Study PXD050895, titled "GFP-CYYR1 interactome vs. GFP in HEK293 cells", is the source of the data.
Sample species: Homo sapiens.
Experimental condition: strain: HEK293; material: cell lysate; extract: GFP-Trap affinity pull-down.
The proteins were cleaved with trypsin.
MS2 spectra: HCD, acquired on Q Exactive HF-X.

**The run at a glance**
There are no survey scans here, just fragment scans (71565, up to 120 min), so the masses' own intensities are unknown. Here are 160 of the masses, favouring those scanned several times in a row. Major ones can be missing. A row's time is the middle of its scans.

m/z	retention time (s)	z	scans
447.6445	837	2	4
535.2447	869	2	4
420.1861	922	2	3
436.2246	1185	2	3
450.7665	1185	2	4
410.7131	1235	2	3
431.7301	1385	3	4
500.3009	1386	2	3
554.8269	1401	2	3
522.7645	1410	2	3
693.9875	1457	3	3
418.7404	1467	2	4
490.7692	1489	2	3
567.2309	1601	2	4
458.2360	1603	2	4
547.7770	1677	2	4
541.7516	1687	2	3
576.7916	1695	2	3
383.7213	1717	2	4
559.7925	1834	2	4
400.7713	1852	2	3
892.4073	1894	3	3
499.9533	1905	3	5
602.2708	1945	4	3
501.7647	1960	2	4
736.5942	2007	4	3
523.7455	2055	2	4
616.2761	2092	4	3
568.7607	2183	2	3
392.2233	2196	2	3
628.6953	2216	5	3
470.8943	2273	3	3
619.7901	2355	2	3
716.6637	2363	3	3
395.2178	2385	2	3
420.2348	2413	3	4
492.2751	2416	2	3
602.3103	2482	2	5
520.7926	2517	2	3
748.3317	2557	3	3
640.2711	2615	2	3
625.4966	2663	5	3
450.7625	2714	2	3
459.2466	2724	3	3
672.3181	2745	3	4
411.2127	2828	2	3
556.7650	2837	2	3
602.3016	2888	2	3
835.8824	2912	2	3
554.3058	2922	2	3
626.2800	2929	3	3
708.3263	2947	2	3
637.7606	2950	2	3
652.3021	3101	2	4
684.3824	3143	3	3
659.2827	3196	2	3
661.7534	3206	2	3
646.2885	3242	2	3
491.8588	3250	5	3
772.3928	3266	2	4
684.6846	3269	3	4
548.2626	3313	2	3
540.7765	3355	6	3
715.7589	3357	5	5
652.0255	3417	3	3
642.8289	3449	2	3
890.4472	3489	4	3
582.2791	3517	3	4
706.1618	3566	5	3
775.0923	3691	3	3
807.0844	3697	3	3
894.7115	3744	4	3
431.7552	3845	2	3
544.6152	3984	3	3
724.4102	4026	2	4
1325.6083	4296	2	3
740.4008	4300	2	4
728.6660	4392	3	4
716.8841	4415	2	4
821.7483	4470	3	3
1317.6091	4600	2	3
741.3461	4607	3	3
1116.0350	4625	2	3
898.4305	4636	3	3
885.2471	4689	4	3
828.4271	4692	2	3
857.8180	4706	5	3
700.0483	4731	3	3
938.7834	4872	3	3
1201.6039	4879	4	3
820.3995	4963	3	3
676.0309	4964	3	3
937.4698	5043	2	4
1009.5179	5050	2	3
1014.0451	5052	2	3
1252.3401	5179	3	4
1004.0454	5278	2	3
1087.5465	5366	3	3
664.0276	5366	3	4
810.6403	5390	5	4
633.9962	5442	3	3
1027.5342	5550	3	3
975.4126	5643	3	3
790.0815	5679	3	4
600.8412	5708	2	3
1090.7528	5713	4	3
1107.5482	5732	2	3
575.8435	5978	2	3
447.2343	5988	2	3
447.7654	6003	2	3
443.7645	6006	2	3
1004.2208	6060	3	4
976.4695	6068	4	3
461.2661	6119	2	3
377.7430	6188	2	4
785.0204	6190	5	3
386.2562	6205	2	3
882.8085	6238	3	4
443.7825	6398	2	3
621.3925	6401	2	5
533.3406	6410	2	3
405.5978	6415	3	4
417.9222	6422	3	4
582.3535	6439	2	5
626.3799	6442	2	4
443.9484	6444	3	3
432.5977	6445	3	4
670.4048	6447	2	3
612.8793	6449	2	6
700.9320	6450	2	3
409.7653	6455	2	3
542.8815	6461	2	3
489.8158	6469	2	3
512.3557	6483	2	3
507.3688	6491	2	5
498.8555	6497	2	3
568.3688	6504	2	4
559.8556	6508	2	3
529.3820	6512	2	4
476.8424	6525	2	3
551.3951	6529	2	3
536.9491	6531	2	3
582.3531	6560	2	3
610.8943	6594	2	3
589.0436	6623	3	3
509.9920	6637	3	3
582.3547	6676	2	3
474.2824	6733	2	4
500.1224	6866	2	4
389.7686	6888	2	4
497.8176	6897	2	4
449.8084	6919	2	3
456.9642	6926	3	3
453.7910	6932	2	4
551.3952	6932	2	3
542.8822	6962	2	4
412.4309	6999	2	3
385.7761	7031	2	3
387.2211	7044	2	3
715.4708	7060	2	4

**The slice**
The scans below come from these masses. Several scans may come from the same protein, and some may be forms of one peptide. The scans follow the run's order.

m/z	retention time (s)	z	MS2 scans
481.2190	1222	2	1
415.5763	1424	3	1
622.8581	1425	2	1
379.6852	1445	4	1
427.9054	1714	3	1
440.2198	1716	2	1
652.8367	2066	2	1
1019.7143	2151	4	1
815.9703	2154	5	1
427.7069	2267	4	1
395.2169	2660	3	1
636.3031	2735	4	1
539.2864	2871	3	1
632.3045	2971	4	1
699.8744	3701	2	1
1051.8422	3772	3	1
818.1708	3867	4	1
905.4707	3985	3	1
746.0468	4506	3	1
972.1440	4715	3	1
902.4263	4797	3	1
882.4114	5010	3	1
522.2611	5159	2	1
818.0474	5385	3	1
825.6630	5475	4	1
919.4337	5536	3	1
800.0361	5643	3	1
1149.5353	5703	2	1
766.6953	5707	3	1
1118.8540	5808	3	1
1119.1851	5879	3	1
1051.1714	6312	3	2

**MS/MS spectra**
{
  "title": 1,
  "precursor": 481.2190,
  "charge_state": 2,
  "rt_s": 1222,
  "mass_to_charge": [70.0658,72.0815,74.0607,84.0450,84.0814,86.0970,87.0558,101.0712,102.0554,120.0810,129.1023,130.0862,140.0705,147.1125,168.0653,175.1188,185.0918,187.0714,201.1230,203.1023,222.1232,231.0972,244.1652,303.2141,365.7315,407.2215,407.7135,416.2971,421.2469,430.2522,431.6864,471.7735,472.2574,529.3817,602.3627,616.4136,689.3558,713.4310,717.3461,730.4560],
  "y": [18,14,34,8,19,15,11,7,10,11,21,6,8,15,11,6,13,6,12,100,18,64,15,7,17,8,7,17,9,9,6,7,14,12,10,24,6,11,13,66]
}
Potential peptides:
1. VGEFCHNR: 90%
From: Ubiquitin-like modifier-activating enzyme 1 (UBA1, P22314)
Assignments: y_1 175.1188; y_7^2 431.6864; a_2 129.1023; imm V 72.0815; imm E-H2O 84.0450; imm N 87.0558; imm E 102.0554; imm F 120.0810

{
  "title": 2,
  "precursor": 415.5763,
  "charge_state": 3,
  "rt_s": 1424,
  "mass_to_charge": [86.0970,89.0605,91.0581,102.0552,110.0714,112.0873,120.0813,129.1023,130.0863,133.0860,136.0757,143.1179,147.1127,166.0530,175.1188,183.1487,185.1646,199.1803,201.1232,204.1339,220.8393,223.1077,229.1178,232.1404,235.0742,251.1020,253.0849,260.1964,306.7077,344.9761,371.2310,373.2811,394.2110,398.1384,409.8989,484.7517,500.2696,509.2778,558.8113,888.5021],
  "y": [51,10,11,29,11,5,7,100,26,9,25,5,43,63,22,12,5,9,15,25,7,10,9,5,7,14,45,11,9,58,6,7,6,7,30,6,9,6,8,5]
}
Potential peptides:
1. KVEEEEKLLK: 99%
From: GRB10-interacting GYF protein 2 (GIGYF2, Q6Y7W6)
Assignments: y_1 147.1127; y_2 260.1964; y_3 373.2811; y_7 888.5021; y_8^2 509.2778; y_9^2 558.8113; y_1-H2O 129.1023; y_1-NH3 130.0863; y_5-H2O^2 306.7077; y_6-H2O^2 371.2310; y_8-H2O^2 500.2696; b_8-NH3^2 484.7517; prec-NH3^3 409.8989; imm L/I 86.0970; imm E 102.0552

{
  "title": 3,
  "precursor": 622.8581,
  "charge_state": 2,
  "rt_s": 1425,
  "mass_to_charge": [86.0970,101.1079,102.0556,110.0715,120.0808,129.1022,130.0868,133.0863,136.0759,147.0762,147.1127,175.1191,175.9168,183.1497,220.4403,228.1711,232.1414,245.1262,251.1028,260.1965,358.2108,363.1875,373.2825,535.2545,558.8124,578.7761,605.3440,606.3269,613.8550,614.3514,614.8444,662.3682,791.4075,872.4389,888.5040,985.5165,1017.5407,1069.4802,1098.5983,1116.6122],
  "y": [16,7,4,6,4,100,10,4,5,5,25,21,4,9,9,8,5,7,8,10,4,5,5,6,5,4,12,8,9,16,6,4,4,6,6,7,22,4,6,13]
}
Same neutral mass as scan 2, in a different charge state and at about the same time. Shared peaks include scan 2's y_1, y_2, y_3, y_7 and y_9^2.
Potential peptides:
1. KVEEEEKLLK: 99%
From: GRB10-interacting GYF protein 2 (GIGYF2, Q6Y7W6)
Assignments: y_1 147.1127; y_2 260.1965; y_3 373.2825; y_7 888.5040; y_8 1017.5407; y_9 1116.6122; y_9^2 558.8124; b_2 228.1711; b_7 872.4389; b_8 985.5165; b_9 1098.5983; y_1-H2O 129.1022; y_1-NH3 130.0868; a_1 101.1079; prec-H2O^2 613.8550; prec-NH3^2 614.3514; imm L/I 86.0970; imm E 102.0556

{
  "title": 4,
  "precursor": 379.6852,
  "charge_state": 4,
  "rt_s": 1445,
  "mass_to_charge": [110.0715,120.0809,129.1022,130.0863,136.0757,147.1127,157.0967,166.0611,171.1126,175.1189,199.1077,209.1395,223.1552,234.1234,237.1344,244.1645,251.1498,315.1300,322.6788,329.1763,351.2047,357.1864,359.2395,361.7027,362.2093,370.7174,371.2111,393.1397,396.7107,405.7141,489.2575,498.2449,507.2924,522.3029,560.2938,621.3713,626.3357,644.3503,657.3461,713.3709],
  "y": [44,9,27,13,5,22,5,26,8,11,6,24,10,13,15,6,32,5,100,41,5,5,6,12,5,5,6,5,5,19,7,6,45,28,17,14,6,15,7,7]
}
Potential peptides:
1. AENYDIPSADRHK: 90%
From: Ubiquitin-like modifier-activating enzyme 1 (UBA1, P22314)
Assignments: y_1 147.1127; y_5 626.3357; y_6 713.3709; y_6^2 357.1864; y_7^2 405.7141; b_3 315.1300; y_1-H2O 129.1022; y_1-NH3 130.0863; y_7-H2O^2 396.7107; int(NYD) 393.1397; imm H 110.0715; imm Y 136.0757

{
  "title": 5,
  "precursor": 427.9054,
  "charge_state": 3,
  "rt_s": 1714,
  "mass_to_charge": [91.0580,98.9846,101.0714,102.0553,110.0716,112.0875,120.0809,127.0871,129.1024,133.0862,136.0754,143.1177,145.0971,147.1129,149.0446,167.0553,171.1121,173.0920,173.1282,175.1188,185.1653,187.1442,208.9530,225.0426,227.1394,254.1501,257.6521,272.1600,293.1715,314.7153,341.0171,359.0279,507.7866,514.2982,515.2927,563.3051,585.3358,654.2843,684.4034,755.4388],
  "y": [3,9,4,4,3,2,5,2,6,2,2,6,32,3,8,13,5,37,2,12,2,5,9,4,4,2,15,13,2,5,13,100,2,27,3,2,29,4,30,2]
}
Potential peptides:
1. [Gln->pyro-Glu]-QREQEIALRR: 90%
From: GRB10-interacting GYF protein 2 (GIGYF2, Q6Y7W6)
Assignments: y_1 175.1188; y_5^2 314.7153; y_8^2 507.7866; b_5 654.2843; imm Q 101.0714; imm E 102.0553; imm R-NH3 112.0875

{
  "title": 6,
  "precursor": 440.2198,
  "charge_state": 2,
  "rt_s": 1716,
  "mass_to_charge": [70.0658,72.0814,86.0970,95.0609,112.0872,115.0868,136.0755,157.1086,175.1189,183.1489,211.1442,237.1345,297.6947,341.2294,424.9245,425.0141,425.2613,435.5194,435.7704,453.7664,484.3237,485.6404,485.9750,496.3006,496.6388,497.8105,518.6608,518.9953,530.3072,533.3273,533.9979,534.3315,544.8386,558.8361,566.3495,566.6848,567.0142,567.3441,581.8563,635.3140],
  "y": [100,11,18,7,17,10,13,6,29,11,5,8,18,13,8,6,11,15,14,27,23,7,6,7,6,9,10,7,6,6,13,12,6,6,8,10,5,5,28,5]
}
Potential peptides:
1. ADYGQLGR: 90%
From: Secretion-regulating guanine nucleotide exchange factor (SERGEF, Q9UGK8)
Assignments: y_1 175.1189; y_5 530.3072; y_1-H2O 157.1086; imm L/I 86.0970; imm R-NH3 112.0872; imm Y 136.0755

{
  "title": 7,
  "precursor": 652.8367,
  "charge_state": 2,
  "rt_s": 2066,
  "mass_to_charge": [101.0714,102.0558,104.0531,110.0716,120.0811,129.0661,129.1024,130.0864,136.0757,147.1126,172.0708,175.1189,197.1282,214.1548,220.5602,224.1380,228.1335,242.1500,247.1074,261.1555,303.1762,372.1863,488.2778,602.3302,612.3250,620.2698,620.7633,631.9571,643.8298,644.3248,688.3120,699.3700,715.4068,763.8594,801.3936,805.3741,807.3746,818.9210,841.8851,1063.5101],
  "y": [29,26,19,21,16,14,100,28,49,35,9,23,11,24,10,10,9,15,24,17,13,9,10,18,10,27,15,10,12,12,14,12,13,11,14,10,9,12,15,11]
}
Potential peptides:
1. QLYVLGHEAM[Oxidation]K: 90%
From: Ubiquitin-like modifier-activating enzyme 1 (UBA1, P22314)
Assignments: y_1 147.1126; y_6 688.3120; y_7 801.3936; b_2 242.1500; y_1-H2O 129.1024; y_1-NH3 130.0864; b_2-H2O 224.1380; a_1 101.0714; a_2 214.1548; prec-H2O^2 643.8298; prec-NH3^2 644.3248; imm E 102.0558; imm M 104.0531; imm H 110.0716; imm Y 136.0757

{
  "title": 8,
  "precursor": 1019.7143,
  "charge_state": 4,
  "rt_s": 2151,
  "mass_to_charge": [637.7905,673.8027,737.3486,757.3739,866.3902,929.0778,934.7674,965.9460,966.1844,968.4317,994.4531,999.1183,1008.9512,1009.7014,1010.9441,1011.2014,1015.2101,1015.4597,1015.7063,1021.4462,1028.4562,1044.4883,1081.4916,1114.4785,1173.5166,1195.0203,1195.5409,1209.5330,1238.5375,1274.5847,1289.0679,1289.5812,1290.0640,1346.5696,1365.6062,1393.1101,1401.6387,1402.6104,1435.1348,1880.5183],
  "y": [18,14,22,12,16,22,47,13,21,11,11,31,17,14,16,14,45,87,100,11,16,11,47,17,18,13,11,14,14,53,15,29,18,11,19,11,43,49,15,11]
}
Potential peptides:
1. TDRVGVEASEETPQTSSSSARPGTPSDHQSQEASQFER: 90%
From: GRB10-interacting GYF protein 2 (GIGYF2, Q6Y7W6)
Assignments: y_6 737.3486; y_7 866.3902; y_8 994.4531; y_9 1081.4916; y_10 1209.5330; y_11 1346.5696; y_11^2 673.8027; y_22^2 1195.0203; y_23^2 1238.5375; y_24^2 1289.0679; y_26^2 1401.6387; y_26^3 934.7674; y_27^3 968.4317; b_7 757.3739; b_10 1044.4883; b_11 1173.5166; b_12 1274.5847; b_12^2 637.7905; b_27^2 1365.6062; b_29^3 999.1183; y_26-NH3^2 1393.1101; b_19-H2O^2 965.9460; prec-H2O^4 1015.2101; prec-NH3^4 1015.4597; prec-NH3^4 13C 1015.7063

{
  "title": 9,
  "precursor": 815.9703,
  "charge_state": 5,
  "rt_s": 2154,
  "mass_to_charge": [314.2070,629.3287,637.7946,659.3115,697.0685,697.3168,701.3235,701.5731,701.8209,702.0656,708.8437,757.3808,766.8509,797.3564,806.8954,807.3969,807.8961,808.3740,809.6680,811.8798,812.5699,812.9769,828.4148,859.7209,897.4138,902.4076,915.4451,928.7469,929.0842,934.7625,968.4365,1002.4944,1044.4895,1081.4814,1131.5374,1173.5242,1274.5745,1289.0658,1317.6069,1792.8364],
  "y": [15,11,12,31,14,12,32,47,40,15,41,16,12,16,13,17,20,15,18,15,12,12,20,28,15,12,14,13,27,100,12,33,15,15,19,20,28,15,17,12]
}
Same neutral mass as scan 8, in a different charge state and at about the same time. Recurring here: that scan's b_10, b_11, b_12, b_12^2, y_9, y_24^2, y_26^3 and y_27^3.
Potential peptides:
1. TDRVGVEASEETPQTSSSSARPGTPSDHQSQEASQFER: 60%
2. something unlisted: 40%
From: GRB10-interacting GYF protein 2 (GIGYF2, Q6Y7W6), if the peptide is right
Assignments: y_9 1081.4814; y_16^2 902.4076; y_24^2 1289.0658; y_24^3 859.7209; y_26^3 934.7625; y_27^3 968.4365; b_7 757.3808; b_8 828.4148; b_9 915.4451; b_10 1044.4895; b_11 1173.5242; b_12 1274.5745; b_12^2 637.7946; prec-NH3^5 812.5699

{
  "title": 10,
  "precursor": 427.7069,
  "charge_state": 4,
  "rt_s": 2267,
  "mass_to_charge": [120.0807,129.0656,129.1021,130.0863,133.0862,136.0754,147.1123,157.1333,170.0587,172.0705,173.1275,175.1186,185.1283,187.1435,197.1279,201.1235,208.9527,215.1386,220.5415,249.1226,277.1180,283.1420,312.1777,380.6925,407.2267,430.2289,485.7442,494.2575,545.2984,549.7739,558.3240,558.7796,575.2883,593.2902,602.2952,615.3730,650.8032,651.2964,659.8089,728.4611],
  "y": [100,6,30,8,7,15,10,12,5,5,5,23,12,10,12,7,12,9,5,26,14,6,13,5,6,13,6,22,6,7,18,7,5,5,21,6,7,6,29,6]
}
Potential peptides:
1. FELDSEQVRYEHR: 99%
From: N-alpha-acetyltransferase 35, NatC auxiliary subunit (NAA35, Q5VZE5)
Assignments: y_1 175.1186; y_2 312.1777; y_5^2 380.6925; y_6^2 430.2289; y_7^2 494.2575; y_8^2 558.7796; y_9^2 602.2952; y_10^2 659.8089; b_2 277.1180; y_7-NH3^2 485.7442; y_8-H2O^2 549.7739; y_9-H2O^2 593.2902; y_10-H2O^2 650.8032; y_10-NH3^2 651.2964; a_2 249.1226; imm F 120.0807; imm Y 136.0754

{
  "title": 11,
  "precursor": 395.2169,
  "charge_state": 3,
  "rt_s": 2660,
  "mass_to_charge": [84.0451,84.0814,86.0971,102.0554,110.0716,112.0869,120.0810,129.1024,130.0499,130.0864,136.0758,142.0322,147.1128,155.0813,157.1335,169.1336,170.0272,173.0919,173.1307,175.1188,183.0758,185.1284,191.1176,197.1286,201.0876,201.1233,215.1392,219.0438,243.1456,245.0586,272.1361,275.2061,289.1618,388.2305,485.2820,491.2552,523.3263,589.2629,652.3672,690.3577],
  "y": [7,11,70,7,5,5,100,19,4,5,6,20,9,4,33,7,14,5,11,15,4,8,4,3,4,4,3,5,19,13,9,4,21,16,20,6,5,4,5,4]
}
Potential peptides:
1. ALEAFETFKK: 99%
From: Sorbitol dehydrogenase (SORD, Q00796)
Assignments: y_1 147.1128; y_2 275.2061; y_4 523.3263; y_5 652.3672; b_2 185.1284; y_1-H2O 129.1024; y_1-NH3 130.0864; y_8-H2O^2 491.2552; a_2 157.1335; int(EA-CO) 173.0919; int(EA-H2O) 183.0758; int(EA) 201.0876; imm E-H2O 84.0451; imm K-NH3 84.0814; imm L/I 86.0971; imm E 102.0554; imm F 120.0810

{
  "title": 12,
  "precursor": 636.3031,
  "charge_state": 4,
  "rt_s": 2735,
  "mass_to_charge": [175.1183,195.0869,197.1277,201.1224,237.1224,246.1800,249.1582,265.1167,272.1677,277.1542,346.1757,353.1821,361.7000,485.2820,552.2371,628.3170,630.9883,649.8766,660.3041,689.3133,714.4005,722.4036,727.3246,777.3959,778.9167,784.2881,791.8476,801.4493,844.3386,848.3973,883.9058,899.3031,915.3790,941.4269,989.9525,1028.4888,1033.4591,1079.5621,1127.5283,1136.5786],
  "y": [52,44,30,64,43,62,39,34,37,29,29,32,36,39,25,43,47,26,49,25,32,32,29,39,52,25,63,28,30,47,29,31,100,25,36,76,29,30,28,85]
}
Potential peptides:
1. VTYLSPDAIEDTESQKAM[Oxidation]DKER: 90%
From: Secretion-regulating guanine nucleotide exchange factor (SERGEF, Q9UGK8)
Assignments: y_1 175.1183; y_12^2 727.3246; y_13^2 791.8476; y_14^2 848.3973; y_15^2 883.9058; y_16^2 941.4269; y_17^2 989.9525; y_17^3 660.3041; y_18^2 1033.4591; y_18^3 689.3133; b_2 201.1224; b_3-H2O 346.1757

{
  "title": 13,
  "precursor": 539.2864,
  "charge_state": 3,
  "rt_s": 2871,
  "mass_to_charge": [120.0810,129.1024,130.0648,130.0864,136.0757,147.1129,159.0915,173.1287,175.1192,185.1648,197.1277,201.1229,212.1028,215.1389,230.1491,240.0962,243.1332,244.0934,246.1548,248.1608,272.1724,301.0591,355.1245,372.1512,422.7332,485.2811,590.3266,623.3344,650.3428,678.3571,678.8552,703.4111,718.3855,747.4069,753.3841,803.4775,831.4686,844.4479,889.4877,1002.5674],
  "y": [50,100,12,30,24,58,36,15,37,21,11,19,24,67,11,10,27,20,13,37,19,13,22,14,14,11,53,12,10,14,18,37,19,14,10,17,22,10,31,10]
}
Potential peptides:
1. LEQDQLWIGTKER: 99%
From: Ubiquitin domain-containing protein UBFD1 (UBFD1, O14562)
Assignments: y_1 175.1192; y_5 590.3266; y_6 703.4111; y_7 889.4877; y_8 1002.5674; y_10^2 623.3344; b_2 243.1332; y_11-H2O^2 678.3571; y_11-NH3^2 678.8552; a_2 215.1389; int(QDQ) 372.1512; imm W 159.0915

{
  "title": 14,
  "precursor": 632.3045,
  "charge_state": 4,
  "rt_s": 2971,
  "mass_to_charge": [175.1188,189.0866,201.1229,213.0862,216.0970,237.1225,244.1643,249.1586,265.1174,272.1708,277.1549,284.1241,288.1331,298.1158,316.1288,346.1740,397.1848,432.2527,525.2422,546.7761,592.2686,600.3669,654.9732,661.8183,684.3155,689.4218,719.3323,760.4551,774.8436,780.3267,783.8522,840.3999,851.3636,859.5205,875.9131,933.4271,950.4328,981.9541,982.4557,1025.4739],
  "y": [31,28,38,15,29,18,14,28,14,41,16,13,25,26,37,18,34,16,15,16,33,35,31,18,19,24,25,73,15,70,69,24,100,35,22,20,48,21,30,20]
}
Relative to scan 12, this peptide measures about 15.99 Da lighter. The peaks in common include scan 12's b_2 and y_1. Moved by the same mass, divided by the ion's charge: scan 12's y_12^2 to 719.3323, y_13^2 to 783.8522, y_14^2 to 840.3999, y_15^2 to 875.9131, y_16^2 to 933.4271.
Potential peptides:
1. VTYLSPDAIEDTESQKAMDKER: 99%
From: Secretion-regulating guanine nucleotide exchange factor (SERGEF, Q9UGK8)
Assignments: y_1 175.1188; y_3 432.2527; y_9^2 546.7761; y_11^2 661.8183; y_12^2 719.3323; y_13^2 783.8522; y_14^2 840.3999; y_15^2 875.9131; y_16^2 933.4271; y_17^2 981.9541; y_17^3 654.9732; y_18^2 1025.4739; b_2 201.1229; y_13-H2O^2 774.8436; b_3-H2O 346.1740; int(PDA) 284.1241; y_17^2 13C 982.4557

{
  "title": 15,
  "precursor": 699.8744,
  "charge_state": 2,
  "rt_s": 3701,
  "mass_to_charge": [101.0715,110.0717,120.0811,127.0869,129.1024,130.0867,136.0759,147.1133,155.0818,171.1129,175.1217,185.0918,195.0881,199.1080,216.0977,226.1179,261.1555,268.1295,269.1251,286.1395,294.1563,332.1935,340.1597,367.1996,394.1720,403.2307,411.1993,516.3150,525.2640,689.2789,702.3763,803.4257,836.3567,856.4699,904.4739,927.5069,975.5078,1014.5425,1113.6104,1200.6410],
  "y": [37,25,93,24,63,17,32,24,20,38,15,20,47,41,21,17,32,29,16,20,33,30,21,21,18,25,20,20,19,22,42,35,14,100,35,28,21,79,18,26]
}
Potential peptides:
1. TPSVSAPLALSCPR: 90%
From: LIM domain-containing protein 1 (LIMD1, Q9UGP4)
Assignments: y_1 175.1217; y_8 856.4699; y_9 927.5069; y_10 1014.5425; y_11 1113.6104; y_12 1200.6410; b_2 199.1080; b_3 286.1395; b_3-H2O 268.1295; b_4-H2O 367.1996; b_6-H2O 525.2640; a_2 171.1129

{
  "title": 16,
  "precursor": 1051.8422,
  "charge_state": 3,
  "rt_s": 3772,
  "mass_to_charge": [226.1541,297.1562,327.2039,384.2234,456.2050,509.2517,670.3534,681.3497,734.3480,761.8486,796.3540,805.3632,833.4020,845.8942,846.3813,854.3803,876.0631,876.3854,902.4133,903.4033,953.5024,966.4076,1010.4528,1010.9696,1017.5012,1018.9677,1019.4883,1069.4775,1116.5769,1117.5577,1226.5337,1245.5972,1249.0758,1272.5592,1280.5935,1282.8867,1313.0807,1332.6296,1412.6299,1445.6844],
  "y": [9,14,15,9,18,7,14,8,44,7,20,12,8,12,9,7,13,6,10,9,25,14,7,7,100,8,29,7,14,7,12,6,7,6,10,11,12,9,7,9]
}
Potential peptides:
1. VSGPDPKPGSNCSPAQSVLSEVPSVPTNGM[Oxidation]AK: 90%
From: Ubiquitin-like modifier-activating enzyme 1 (UBA1, P22314)
Assignments: y_7 734.3480; y_8 833.4020; y_10 1017.5012; y_10^2 509.2517; y_11 1116.5769; y_12 1245.5972; y_13 1332.6296; b_5 456.2050; b_7 681.3497; b_13 1226.5337; b_16^2 761.8486; b_17^2 805.3632; b_21^2 1019.4883; b_23^2 1117.5577; y_9-NH3 903.4033; y_10-CH4SO 953.5024; b_17-H2O^2 796.3540; b_18-H2O^2 845.8942; b_18-NH3^2 846.3813; b_21-H2O^2 1010.4528; b_21-NH3^2 1010.9696; int(PK) 226.1541; int(PAQ) 297.1562

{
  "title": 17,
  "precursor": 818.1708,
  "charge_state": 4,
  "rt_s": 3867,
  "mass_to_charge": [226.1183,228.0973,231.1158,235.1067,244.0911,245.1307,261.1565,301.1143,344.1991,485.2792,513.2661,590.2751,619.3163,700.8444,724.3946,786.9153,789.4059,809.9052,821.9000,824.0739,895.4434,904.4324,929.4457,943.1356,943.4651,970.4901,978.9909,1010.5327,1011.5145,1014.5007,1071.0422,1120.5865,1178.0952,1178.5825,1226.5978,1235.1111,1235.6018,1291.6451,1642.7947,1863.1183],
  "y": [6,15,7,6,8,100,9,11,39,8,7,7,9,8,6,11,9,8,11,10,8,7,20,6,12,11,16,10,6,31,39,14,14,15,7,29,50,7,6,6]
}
Potential peptides:
1. IMVVGSTINDVLAVNTPKDAAQQDAKAEENK: 99%
From: Ubiquitin domain-containing protein UBFD1 (UBFD1, O14562)
Assignments: y_2 261.1565; y_5 590.2751; y_7 789.4059; y_8 904.4324; y_15 1642.7947; y_15^2 821.9000; y_17^2 929.4457; y_18^2 978.9909; y_19^2 1014.5007; y_20^2 1071.0422; y_21^2 1120.5865; y_22^2 1178.0952; y_23^2 1235.1111; y_24^2 1291.6451; y_27^3 943.1356; b_2 245.1307; b_3 344.1991; y_23-NH3^2 1226.5978; int(MV) 231.1158; int(QD) 244.0911; y_27^3 13C 943.4651

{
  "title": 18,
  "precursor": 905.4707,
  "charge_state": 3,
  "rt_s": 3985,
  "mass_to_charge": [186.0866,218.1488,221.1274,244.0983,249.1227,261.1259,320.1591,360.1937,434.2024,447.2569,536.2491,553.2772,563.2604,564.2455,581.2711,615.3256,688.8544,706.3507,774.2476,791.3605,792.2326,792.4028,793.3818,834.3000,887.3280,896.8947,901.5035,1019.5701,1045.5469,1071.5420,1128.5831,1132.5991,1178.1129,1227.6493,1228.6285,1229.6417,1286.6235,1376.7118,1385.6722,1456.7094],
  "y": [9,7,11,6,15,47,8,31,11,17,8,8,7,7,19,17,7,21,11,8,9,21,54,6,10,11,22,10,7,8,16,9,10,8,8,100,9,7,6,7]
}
Potential peptides:
1. IM[Oxidation]VVGSTINDVLAVNTPKDAAQQDAK: 60%
2. something unlisted: 40%
From: Ubiquitin domain-containing protein UBFD1 (UBFD1, O14562), if the peptide is right
Assignments: y_2 218.1488; y_10 1071.5420; y_12 1286.6235; y_22^2 1128.5831; y_23^2 1178.1129; y_24^2 1227.6493; b_2 261.1259; b_3 360.1937

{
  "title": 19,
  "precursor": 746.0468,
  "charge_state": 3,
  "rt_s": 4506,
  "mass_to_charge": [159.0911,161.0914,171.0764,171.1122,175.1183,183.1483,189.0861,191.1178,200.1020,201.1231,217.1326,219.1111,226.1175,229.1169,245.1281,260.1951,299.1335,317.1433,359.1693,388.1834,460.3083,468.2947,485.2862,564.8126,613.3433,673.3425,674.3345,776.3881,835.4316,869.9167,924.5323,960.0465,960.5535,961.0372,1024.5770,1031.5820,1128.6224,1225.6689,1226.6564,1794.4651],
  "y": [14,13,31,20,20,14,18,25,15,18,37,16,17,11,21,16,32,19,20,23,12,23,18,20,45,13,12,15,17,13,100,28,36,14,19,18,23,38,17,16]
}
Potential peptides:
1. FAPFNSVM[Oxidation]TPPPVHYLQFK: 90%
From: N-alpha-acetyltransferase 35, NatC auxiliary subunit (NAA35, Q5VZE5)
Assignments: y_6 835.4316; y_8 1031.5820; y_9 1128.6224; y_9^2 564.8126; y_10 1225.6689; y_10^2 613.3433; y_17^3 673.3425; b_2 219.1111; a_2 191.1178; int(PFN) 359.1693

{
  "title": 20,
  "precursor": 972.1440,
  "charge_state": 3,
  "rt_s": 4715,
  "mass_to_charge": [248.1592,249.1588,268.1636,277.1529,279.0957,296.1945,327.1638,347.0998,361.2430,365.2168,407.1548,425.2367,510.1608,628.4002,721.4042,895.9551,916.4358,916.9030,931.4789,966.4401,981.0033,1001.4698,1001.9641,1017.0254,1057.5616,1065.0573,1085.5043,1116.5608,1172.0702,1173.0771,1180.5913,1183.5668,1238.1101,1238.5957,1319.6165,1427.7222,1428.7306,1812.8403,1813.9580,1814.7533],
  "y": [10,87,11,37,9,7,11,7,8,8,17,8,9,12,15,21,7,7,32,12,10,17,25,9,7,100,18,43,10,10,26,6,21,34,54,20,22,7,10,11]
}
Potential peptides:
1. YIYDQCPAVAGYGPIEQLPDYNRIR: 90%
From: Cytochrome b-c1 complex subunit 1, mitochondrial (UQCRC1, P31930)
Assignments: y_5 721.4042; y_15^2 895.9551; y_16^2 931.4789; y_17^2 981.0033; y_19^2 1065.0573; y_20^2 1116.5608; y_21^2 1180.5913; y_22^2 1238.1101; y_23^2 1319.6165; b_2 277.1529; y_21-NH3^2 1172.0702; a_2 249.1588; int(PAV) 268.1636; int(YD) 279.0957; int(DQC) 347.0998; int(YDQ) 407.1548; int(YDQC) 510.1608

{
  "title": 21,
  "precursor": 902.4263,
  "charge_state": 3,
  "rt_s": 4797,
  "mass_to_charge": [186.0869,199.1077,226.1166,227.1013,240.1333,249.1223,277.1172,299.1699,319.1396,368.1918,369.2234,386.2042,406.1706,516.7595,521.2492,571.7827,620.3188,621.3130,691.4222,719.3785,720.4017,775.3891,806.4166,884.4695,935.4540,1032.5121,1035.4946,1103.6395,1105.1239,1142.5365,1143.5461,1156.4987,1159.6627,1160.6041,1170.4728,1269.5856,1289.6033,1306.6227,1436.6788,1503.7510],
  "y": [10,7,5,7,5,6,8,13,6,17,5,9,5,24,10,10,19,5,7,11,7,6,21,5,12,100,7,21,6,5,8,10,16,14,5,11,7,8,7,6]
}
Potential peptides:
1. GNFSSFMQKEIFEQPESVVNTMR: 99%
From: Glutamine--fructose-6-phosphate aminotransferase [isomerizing] 1 (GFPT1, Q06210)
Assignments: y_4 521.2492; y_5 620.3188; y_6 719.3785; y_7 806.4166; y_8 935.4540; y_9 1032.5121; y_9^2 516.7595; y_11 1289.6033; y_12 1436.6788; y_13^2 775.3891; b_3 319.1396; b_4 406.1706; b_10 1156.4987; b_11 1269.5856; y_10-NH3 1143.5461; y_10-H2O^2 571.7827; int(PE-CO) 199.1077; int(QP) 226.1166; int(PE) 227.1013; int(FE-CO) 249.1223; int(FE) 277.1172; int(QKE-H2O) 368.1918; int(QKE) 386.2042

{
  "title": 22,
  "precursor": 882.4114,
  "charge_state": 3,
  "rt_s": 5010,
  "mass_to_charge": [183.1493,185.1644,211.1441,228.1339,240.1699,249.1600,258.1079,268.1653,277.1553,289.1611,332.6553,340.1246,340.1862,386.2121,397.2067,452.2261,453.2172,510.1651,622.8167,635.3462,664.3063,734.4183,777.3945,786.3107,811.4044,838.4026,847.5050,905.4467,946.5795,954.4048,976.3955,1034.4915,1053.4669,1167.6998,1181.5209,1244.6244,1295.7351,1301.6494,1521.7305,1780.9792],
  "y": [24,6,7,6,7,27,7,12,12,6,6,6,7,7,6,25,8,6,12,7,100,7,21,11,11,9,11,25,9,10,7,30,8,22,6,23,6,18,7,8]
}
Potential peptides:
1. YIYDQCPAVAGYGPIEQLPDYNR: 99%
From: Cytochrome b-c1 complex subunit 1, mitochondrial (UQCRC1, P31930)
Assignments: y_2 289.1611; y_3 452.2261; y_5 664.3063; y_5^2 332.6553; y_6 777.3945; y_7 905.4467; y_8 1034.4915; y_10 1244.6244; y_10^2 622.8167; y_11 1301.6494; y_13 1521.7305; b_2 277.1553; b_6 786.3107; b_8 954.4048; b_9 1053.4669; b_11 1181.5209; a_2 249.1600; int(PI-CO) 183.1493; int(PI) 211.1441; int(VAG) 228.1339; int(EQ) 258.1079; int(PAV) 268.1653; int(PIE) 340.1862; int(GPIE) 397.2067; int(YDQC) 510.1651

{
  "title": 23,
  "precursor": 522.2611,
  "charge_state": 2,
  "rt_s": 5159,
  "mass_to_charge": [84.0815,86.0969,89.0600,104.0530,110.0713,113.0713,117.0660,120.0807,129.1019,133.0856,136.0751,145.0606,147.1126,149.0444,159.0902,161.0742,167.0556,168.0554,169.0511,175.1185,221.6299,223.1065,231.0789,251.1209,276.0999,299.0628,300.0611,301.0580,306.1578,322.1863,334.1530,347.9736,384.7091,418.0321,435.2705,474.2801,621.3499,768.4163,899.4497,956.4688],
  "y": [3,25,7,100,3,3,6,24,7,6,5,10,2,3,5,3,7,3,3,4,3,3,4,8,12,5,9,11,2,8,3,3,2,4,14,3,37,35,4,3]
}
Potential peptides:
1. SGMFWLRF: 99%
From: Cytochrome b-c1 complex subunit 1, mitochondrial (UQCRC1, P31930)
Assignments: y_2 322.1863; y_3 435.2705; y_4 621.3499; y_5 768.4163; y_5^2 384.7091; y_6 899.4497; y_7 956.4688; b_2 145.0606; b_3 276.0999; a_2 117.0660; int(FW-CO) 306.1578; int(FW) 334.1530; imm L/I 86.0969; imm M 104.0530; imm F 120.0807; imm W 159.0902

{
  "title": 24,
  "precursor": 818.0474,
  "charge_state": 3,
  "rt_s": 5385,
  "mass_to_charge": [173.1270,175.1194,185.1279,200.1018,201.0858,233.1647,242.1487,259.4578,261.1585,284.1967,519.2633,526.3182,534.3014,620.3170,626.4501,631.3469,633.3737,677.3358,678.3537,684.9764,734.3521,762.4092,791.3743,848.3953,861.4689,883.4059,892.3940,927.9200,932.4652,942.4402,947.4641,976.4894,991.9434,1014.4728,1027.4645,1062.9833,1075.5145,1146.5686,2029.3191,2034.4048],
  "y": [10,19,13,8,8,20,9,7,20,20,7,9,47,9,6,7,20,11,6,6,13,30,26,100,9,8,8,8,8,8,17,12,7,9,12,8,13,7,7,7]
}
Potential peptides:
1. ALVLELCCNDESGEDVEVPYVR: 90%
From: Ubiquitin-like modifier-activating enzyme 1 (UBA1, P22314)
Assignments: y_1 175.1194; y_4 534.3014; y_5 633.3737; y_6 762.4092; y_7 861.4689; b_2 185.1279; b_3 284.1967; b_5 526.3182; b_9-NH3 942.4402

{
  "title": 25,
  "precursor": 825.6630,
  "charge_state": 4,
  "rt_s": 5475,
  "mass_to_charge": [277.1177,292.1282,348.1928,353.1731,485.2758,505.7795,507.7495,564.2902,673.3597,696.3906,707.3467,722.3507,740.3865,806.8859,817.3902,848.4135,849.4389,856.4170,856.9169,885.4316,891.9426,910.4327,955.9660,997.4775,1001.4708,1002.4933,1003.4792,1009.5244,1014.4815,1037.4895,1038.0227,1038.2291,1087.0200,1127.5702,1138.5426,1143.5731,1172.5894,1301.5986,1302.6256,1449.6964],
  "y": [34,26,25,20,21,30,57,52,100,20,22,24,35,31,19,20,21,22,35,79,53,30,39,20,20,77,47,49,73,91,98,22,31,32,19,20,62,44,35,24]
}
Potential peptides:
1. [Acetyl]-M[Oxidation]EGAKPTLQLVYQAVQALYHDPDPSGKER: 90%
From: Transportin-3 (TNPO3, Q9Y5L0)
Assignments: y_6 673.3597; y_8 885.4316; y_12^2 707.3467; y_14^2 806.8859; y_15^2 856.4170; y_16^2 891.9426; y_17^2 955.9660; y_18^2 1037.4895; y_19^2 1087.0200; y_20^2 1143.5731; b_9 1014.4815; b_9^2 507.7495; b_10 1127.5702; b_10^2 564.2902; b_9-NH3 997.4775; int(YQ) 292.1282; int(ALY) 348.1928; y_15^2 13C 856.9169

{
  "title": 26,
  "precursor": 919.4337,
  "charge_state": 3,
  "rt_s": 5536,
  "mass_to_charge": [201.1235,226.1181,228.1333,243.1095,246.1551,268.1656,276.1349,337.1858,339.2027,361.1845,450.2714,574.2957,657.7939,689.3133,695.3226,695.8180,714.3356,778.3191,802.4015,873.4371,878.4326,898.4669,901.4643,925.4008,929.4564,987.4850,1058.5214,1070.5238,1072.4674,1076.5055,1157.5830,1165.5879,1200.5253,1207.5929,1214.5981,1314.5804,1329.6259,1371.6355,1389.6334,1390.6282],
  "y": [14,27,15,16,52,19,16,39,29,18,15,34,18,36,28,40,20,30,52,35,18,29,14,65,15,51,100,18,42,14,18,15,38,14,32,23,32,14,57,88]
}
Potential peptides:
1. RIYDDDFFQNLDGVANALDNVDAR: 99%
From: Ubiquitin-like modifier-activating enzyme 1 (UBA1, P22314)
Assignments: y_2 246.1551; y_3 361.1845; y_5 574.2957; y_6 689.3133; y_7 802.4015; y_8 873.4371; y_9 987.4850; y_10 1058.5214; y_11 1157.5830; y_12 1214.5981; y_13 1329.6259; b_7 925.4008; b_8 1072.4674; b_9 1200.5253; b_10 1314.5804; b_10^2 657.7939; b_11^2 714.3356; int(NL) 228.1333; int(QN) 243.1095; int(FQ) 276.1349

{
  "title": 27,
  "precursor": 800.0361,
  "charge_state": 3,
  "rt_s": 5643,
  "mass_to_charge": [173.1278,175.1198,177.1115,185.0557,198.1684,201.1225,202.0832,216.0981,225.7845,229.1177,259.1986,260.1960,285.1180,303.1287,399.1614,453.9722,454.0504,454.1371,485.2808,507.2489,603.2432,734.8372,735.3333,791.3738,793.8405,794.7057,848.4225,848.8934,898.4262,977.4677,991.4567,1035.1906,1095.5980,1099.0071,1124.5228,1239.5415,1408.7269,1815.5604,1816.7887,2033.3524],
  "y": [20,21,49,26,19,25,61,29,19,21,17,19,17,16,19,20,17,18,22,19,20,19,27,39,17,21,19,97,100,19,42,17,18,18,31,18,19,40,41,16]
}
Potential peptides:
1. SNTNWVDITQDFEEACRELK: 99%
From: N-alpha-acetyltransferase 35, NatC auxiliary subunit (NAA35, Q5VZE5)
Assignments: y_2 260.1960; y_7 848.4225; y_8 977.4677; y_9 1124.5228; y_12^2 734.8372; y_13^2 791.3738; y_14^2 848.8934; y_15^2 898.4262; y_16^2 991.4567; y_18^2 1099.0071; b_2 202.0832; b_3 303.1287; b_5 603.2432; b_2-NH3 185.0557; b_3-H2O 285.1180; b_4-H2O 399.1614; int(DI-CO) 201.1225; int(NT) 216.0981; int(DI) 229.1177; y_12^2 13C 735.3333

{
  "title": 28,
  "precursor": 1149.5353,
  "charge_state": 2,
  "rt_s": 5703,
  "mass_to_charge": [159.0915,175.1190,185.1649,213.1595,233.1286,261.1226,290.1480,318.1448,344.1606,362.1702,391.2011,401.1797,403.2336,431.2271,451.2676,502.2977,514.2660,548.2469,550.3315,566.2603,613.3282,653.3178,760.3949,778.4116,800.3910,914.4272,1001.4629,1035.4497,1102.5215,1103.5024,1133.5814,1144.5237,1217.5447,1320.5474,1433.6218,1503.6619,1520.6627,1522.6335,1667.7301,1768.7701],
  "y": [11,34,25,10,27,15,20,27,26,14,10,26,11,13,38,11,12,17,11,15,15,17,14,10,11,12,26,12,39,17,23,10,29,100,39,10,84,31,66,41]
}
Potential peptides:
1. VLGPYTFSICDTSNFSDYIR: 99%
From: Ubiquitin-like modifier-activating enzyme 1 (UBA1, P22314)
Assignments: y_1 175.1190; y_3 451.2676; y_5 653.3178; y_6 800.3910; y_7 914.4272; y_8 1001.4629; y_9 1102.5215; y_10 1217.5447; y_11 1320.5474; y_12 1433.6218; y_13 1520.6627; y_14 1667.7301; y_15 1768.7701; b_2 213.1595; b_7 778.4116; y_13-NH3 1503.6619; b_6-H2O 613.3282; b_7-H2O 760.3949; a_2 185.1649; int(PY-CO) 233.1286; int(PY) 261.1226; int(GPY) 318.1448; int(PYT-H2O) 344.1606; int(PYT) 362.1702; int(LGPY) 431.2271

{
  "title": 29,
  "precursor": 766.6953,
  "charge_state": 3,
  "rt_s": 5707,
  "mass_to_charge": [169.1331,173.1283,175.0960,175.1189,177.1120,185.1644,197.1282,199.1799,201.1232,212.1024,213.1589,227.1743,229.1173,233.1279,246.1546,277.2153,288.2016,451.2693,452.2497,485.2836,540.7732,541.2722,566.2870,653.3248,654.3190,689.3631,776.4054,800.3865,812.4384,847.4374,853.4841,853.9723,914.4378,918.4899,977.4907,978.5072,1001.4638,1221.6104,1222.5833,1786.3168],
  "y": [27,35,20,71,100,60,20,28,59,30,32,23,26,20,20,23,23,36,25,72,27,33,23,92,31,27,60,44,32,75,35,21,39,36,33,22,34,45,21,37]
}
The same neutral mass as scan 28, in a different charge state and at about the same time. Recurring here: that scan's b_2, y_1, y_3, y_5, y_6, y_7 and y_8.
Potential peptides:
1. VLGPYTFSICDTSNFSDYIR: 90%
From: Ubiquitin-like modifier-activating enzyme 1 (UBA1, P22314)
Assignments: y_1 175.1189; y_2 288.2016; y_3 451.2693; y_4 566.2870; y_5 653.3248; y_6 800.3865; y_7 914.4378; y_8 1001.4638; b_2 213.1589; b_8-H2O 847.4374; a_2 185.1644

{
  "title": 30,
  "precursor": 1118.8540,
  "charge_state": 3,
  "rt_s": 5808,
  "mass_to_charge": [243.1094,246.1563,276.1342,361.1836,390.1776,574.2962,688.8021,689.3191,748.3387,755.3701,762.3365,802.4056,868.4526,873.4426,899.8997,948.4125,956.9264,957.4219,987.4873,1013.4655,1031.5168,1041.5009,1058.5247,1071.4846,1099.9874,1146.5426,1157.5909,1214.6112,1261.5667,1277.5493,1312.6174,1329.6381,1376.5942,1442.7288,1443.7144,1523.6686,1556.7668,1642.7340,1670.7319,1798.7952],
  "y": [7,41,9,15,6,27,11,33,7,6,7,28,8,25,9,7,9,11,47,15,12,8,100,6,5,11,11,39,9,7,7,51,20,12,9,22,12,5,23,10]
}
Compared with scan 26, this peptide measures about 598.26 Da heavier. Recurring here: that scan's y_6, y_7, y_8, y_9, y_10, y_11, y_12 and y_13. Shifted by that mass, divided by the ion's charge: that scan's b_7 to 1523.6686 (b_13 here), b_8 to 1670.7319 (b_14 here), b_9 to 1798.7952 (b_15 here), b_10^2 to 956.9264 (b_16^2 here), b_11^2 to 1013.4655 (b_17^2 here).
Potential peptides:
1. VGPDTERIYDDDFFQNLDGVANALDNVDAR: 99%
From: Ubiquitin-like modifier-activating enzyme 1 (UBA1, P22314)
Assignments: y_2 246.1563; y_3 361.1836; y_5 574.2962; y_6 689.3191; y_7 802.4056; y_8 873.4426; y_9 987.4873; y_10 1058.5247; y_11 1157.5909; y_12 1214.6112; y_13 1329.6381; y_14 1442.7288; y_15 1556.7668; b_7 755.3701; b_8 868.4526; b_9 1031.5168; b_10 1146.5426; b_11 1261.5667; b_12 1376.5942; b_12^2 688.8021; b_13 1523.6686; b_13^2 762.3365; b_14 1670.7319; b_15 1798.7952; b_15^2 899.8997; b_16^2 956.9264; b_17^2 1013.4655; y_10-NH3 1041.5009; y_13-NH3 1312.6174; b_16-NH3^2 948.4125; a_14 1642.7340; int(QN) 243.1094; int(FQ) 276.1342; int(FQN) 390.1776; b_16^2 13C 957.4219

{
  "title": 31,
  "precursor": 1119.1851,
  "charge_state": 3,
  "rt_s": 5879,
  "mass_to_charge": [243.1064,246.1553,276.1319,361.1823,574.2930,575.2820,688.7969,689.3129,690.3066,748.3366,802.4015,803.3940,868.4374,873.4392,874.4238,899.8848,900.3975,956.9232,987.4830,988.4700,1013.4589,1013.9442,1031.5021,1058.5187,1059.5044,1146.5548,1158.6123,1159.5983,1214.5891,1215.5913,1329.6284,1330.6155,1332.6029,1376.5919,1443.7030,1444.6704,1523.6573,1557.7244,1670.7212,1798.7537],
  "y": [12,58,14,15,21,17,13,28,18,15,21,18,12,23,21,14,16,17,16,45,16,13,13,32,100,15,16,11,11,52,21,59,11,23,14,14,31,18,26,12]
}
Against scan 30, this peptide measures about 0.99 Da heavier. Recurring here: that scan's b_16^2, b_17^2, y_2, y_3, y_5, y_6, y_7 and y_8. Shifted by that mass: that scan's y_9 to 988.4700, y_10 to 1059.5044, y_12 to 1215.5913, y_13 to 1330.6155, y_14 to 1443.7030.
Potential peptides:
1. VGPDTERIYDDDFFQNLDGVAN[Deamidated]ALDNVDAR: 75%
2. VGPDTERIYDDDFFQNLDGVANALDN[Deamidated]VDAR: 10%
Same sequence; the site is what is uncertain.
From: Ubiquitin-like modifier-activating enzyme 1 (UBA1, P22314)
Assignments for the leading candidate: y_2 246.1553; y_3 361.1823; y_5 574.2930; y_6 689.3129; y_7 802.4015; y_8 873.4392; y_9 988.4700; y_10 1059.5044; y_12 1215.5913; y_13 1330.6155; y_14 1443.7030; y_15 1557.7244; b_8 868.4374; b_9 1031.5021; b_12 1376.5919; b_12^2 688.7969; b_13 1523.6573; b_14 1670.7212; b_15^2 899.8848; b_16^2 956.9232; b_17^2 1013.4589; int(QN) 243.1064; int(FQ) 276.1319

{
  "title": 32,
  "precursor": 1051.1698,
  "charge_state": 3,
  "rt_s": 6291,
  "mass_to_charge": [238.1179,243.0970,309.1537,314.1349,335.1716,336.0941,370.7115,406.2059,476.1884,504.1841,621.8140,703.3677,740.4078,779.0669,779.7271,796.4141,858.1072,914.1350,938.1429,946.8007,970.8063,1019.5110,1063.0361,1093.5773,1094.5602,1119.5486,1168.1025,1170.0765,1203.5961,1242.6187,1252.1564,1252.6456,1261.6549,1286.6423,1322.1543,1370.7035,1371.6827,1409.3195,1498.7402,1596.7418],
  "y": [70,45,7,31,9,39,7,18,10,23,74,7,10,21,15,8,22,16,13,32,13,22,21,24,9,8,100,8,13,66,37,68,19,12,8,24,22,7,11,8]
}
Potential peptides: none found

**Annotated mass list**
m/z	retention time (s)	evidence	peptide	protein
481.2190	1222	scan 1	VGEFCHNR	UBA1
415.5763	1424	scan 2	KVEEEEKLLK	GIGYF2
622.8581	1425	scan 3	KVEEEEKLLK	GIGYF2
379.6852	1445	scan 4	AENYDIPSADRHK	UBA1
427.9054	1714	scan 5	[Gln->pyro-Glu]-QREQEIALRR	GIGYF2
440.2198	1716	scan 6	ADYGQLGR	SERGEF
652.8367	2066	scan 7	QLYVLGHEAM[Oxidation]K	UBA1
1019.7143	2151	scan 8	TDRVGVEASEETPQTSSSSARPGTPSDHQSQEASQFER	GIGYF2
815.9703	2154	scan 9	TDRVGVEASEETPQTSSSSARPGTPSDHQSQEASQFER (uncertain)	GIGYF2, if the peptide is right
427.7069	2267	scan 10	FELDSEQVRYEHR	NAA35
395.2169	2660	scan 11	ALEAFETFKK	SORD
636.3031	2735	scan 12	VTYLSPDAIEDTESQKAM[Oxidation]DKER	SERGEF
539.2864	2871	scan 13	LEQDQLWIGTKER	UBFD1
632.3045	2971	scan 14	VTYLSPDAIEDTESQKAMDKER	SERGEF
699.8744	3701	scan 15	TPSVSAPLALSCPR	LIMD1
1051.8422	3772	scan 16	VSGPDPKPGSNCSPAQSVLSEVPSVPTNGM[Oxidation]AK	UBA1
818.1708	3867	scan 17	IMVVGSTINDVLAVNTPKDAAQQDAKAEENK	UBFD1
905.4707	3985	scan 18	IM[Oxidation]VVGSTINDVLAVNTPKDAAQQDAK (uncertain)	UBFD1, if the peptide is right
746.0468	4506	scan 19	FAPFNSVM[Oxidation]TPPPVHYLQFK	NAA35
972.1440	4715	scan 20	YIYDQCPAVAGYGPIEQLPDYNRIR	UQCRC1
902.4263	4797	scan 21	GNFSSFMQKEIFEQPESVVNTMR	GFPT1
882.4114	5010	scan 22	YIYDQCPAVAGYGPIEQLPDYNR	UQCRC1
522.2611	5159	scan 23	SGMFWLRF	UQCRC1
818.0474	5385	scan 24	ALVLELCCNDESGEDVEVPYVR	UBA1
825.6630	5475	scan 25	[Acetyl]-M[Oxidation]EGAKPTLQLVYQAVQALYHDPDPSGKER	TNPO3
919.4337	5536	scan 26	RIYDDDFFQNLDGVANALDNVDAR	UBA1
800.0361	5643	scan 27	SNTNWVDITQDFEEACRELK	NAA35
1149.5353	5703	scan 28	VLGPYTFSICDTSNFSDYIR	UBA1
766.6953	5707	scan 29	VLGPYTFSICDTSNFSDYIR	UBA1
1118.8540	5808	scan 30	VGPDTERIYDDDFFQNLDGVANALDNVDAR	UBA1
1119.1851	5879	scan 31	VGPDTERIYDDDFFQNLDGVAN[Deamidated]ALDNVDAR (site uncertain)	UBA1
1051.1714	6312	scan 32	no label	-

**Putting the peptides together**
- Scans 1, 4, 7, 16, 24, 26, 28, 29, 30 and 31: 8 peptides of Ubiquitin-like modifier-activating enzyme 1 (UBA1, P22314). These scans cover residues 12-43, 58-68, 175-182, 269-288, 552-581, 870-882 and 1033-1054 of its 1058 residues.
- Scans 2, 3, 5 and 8: 3 peptides of GRB10-interacting GYF protein 2 (GIGYF2, Q6Y7W6). These scans cover residues 359-396, 797-806 and 1114-1123 of its 1299 residues. Scan 9 may belong here too.
- Scans 6, 12 and 14: 2 peptides of Secretion-regulating guanine nucleotide exchange factor (SERGEF, Q9UGK8). These scans cover residues 292-299 and 414-435 of its 458 residues.
- Scans 10, 19 and 27: 3 peptides of N-alpha-acetyltransferase 35, NatC auxiliary subunit (NAA35, Q5VZE5). These scans cover residues 25-44 and 607-638 of its 725 residues.
- Scans 13 and 17: 2 peptides of Ubiquitin domain-containing protein UBFD1 (UBFD1, O14562). These scans cover residues 150-180 and 235-247 of its 309 residues. Scan 18 may belong here too.
- Scans 20, 22 and 23: 3 peptides of Cytochrome b-c1 complex subunit 1, mitochondrial (UQCRC1, P31930). These scans cover residues 448-480 of its 480 residues.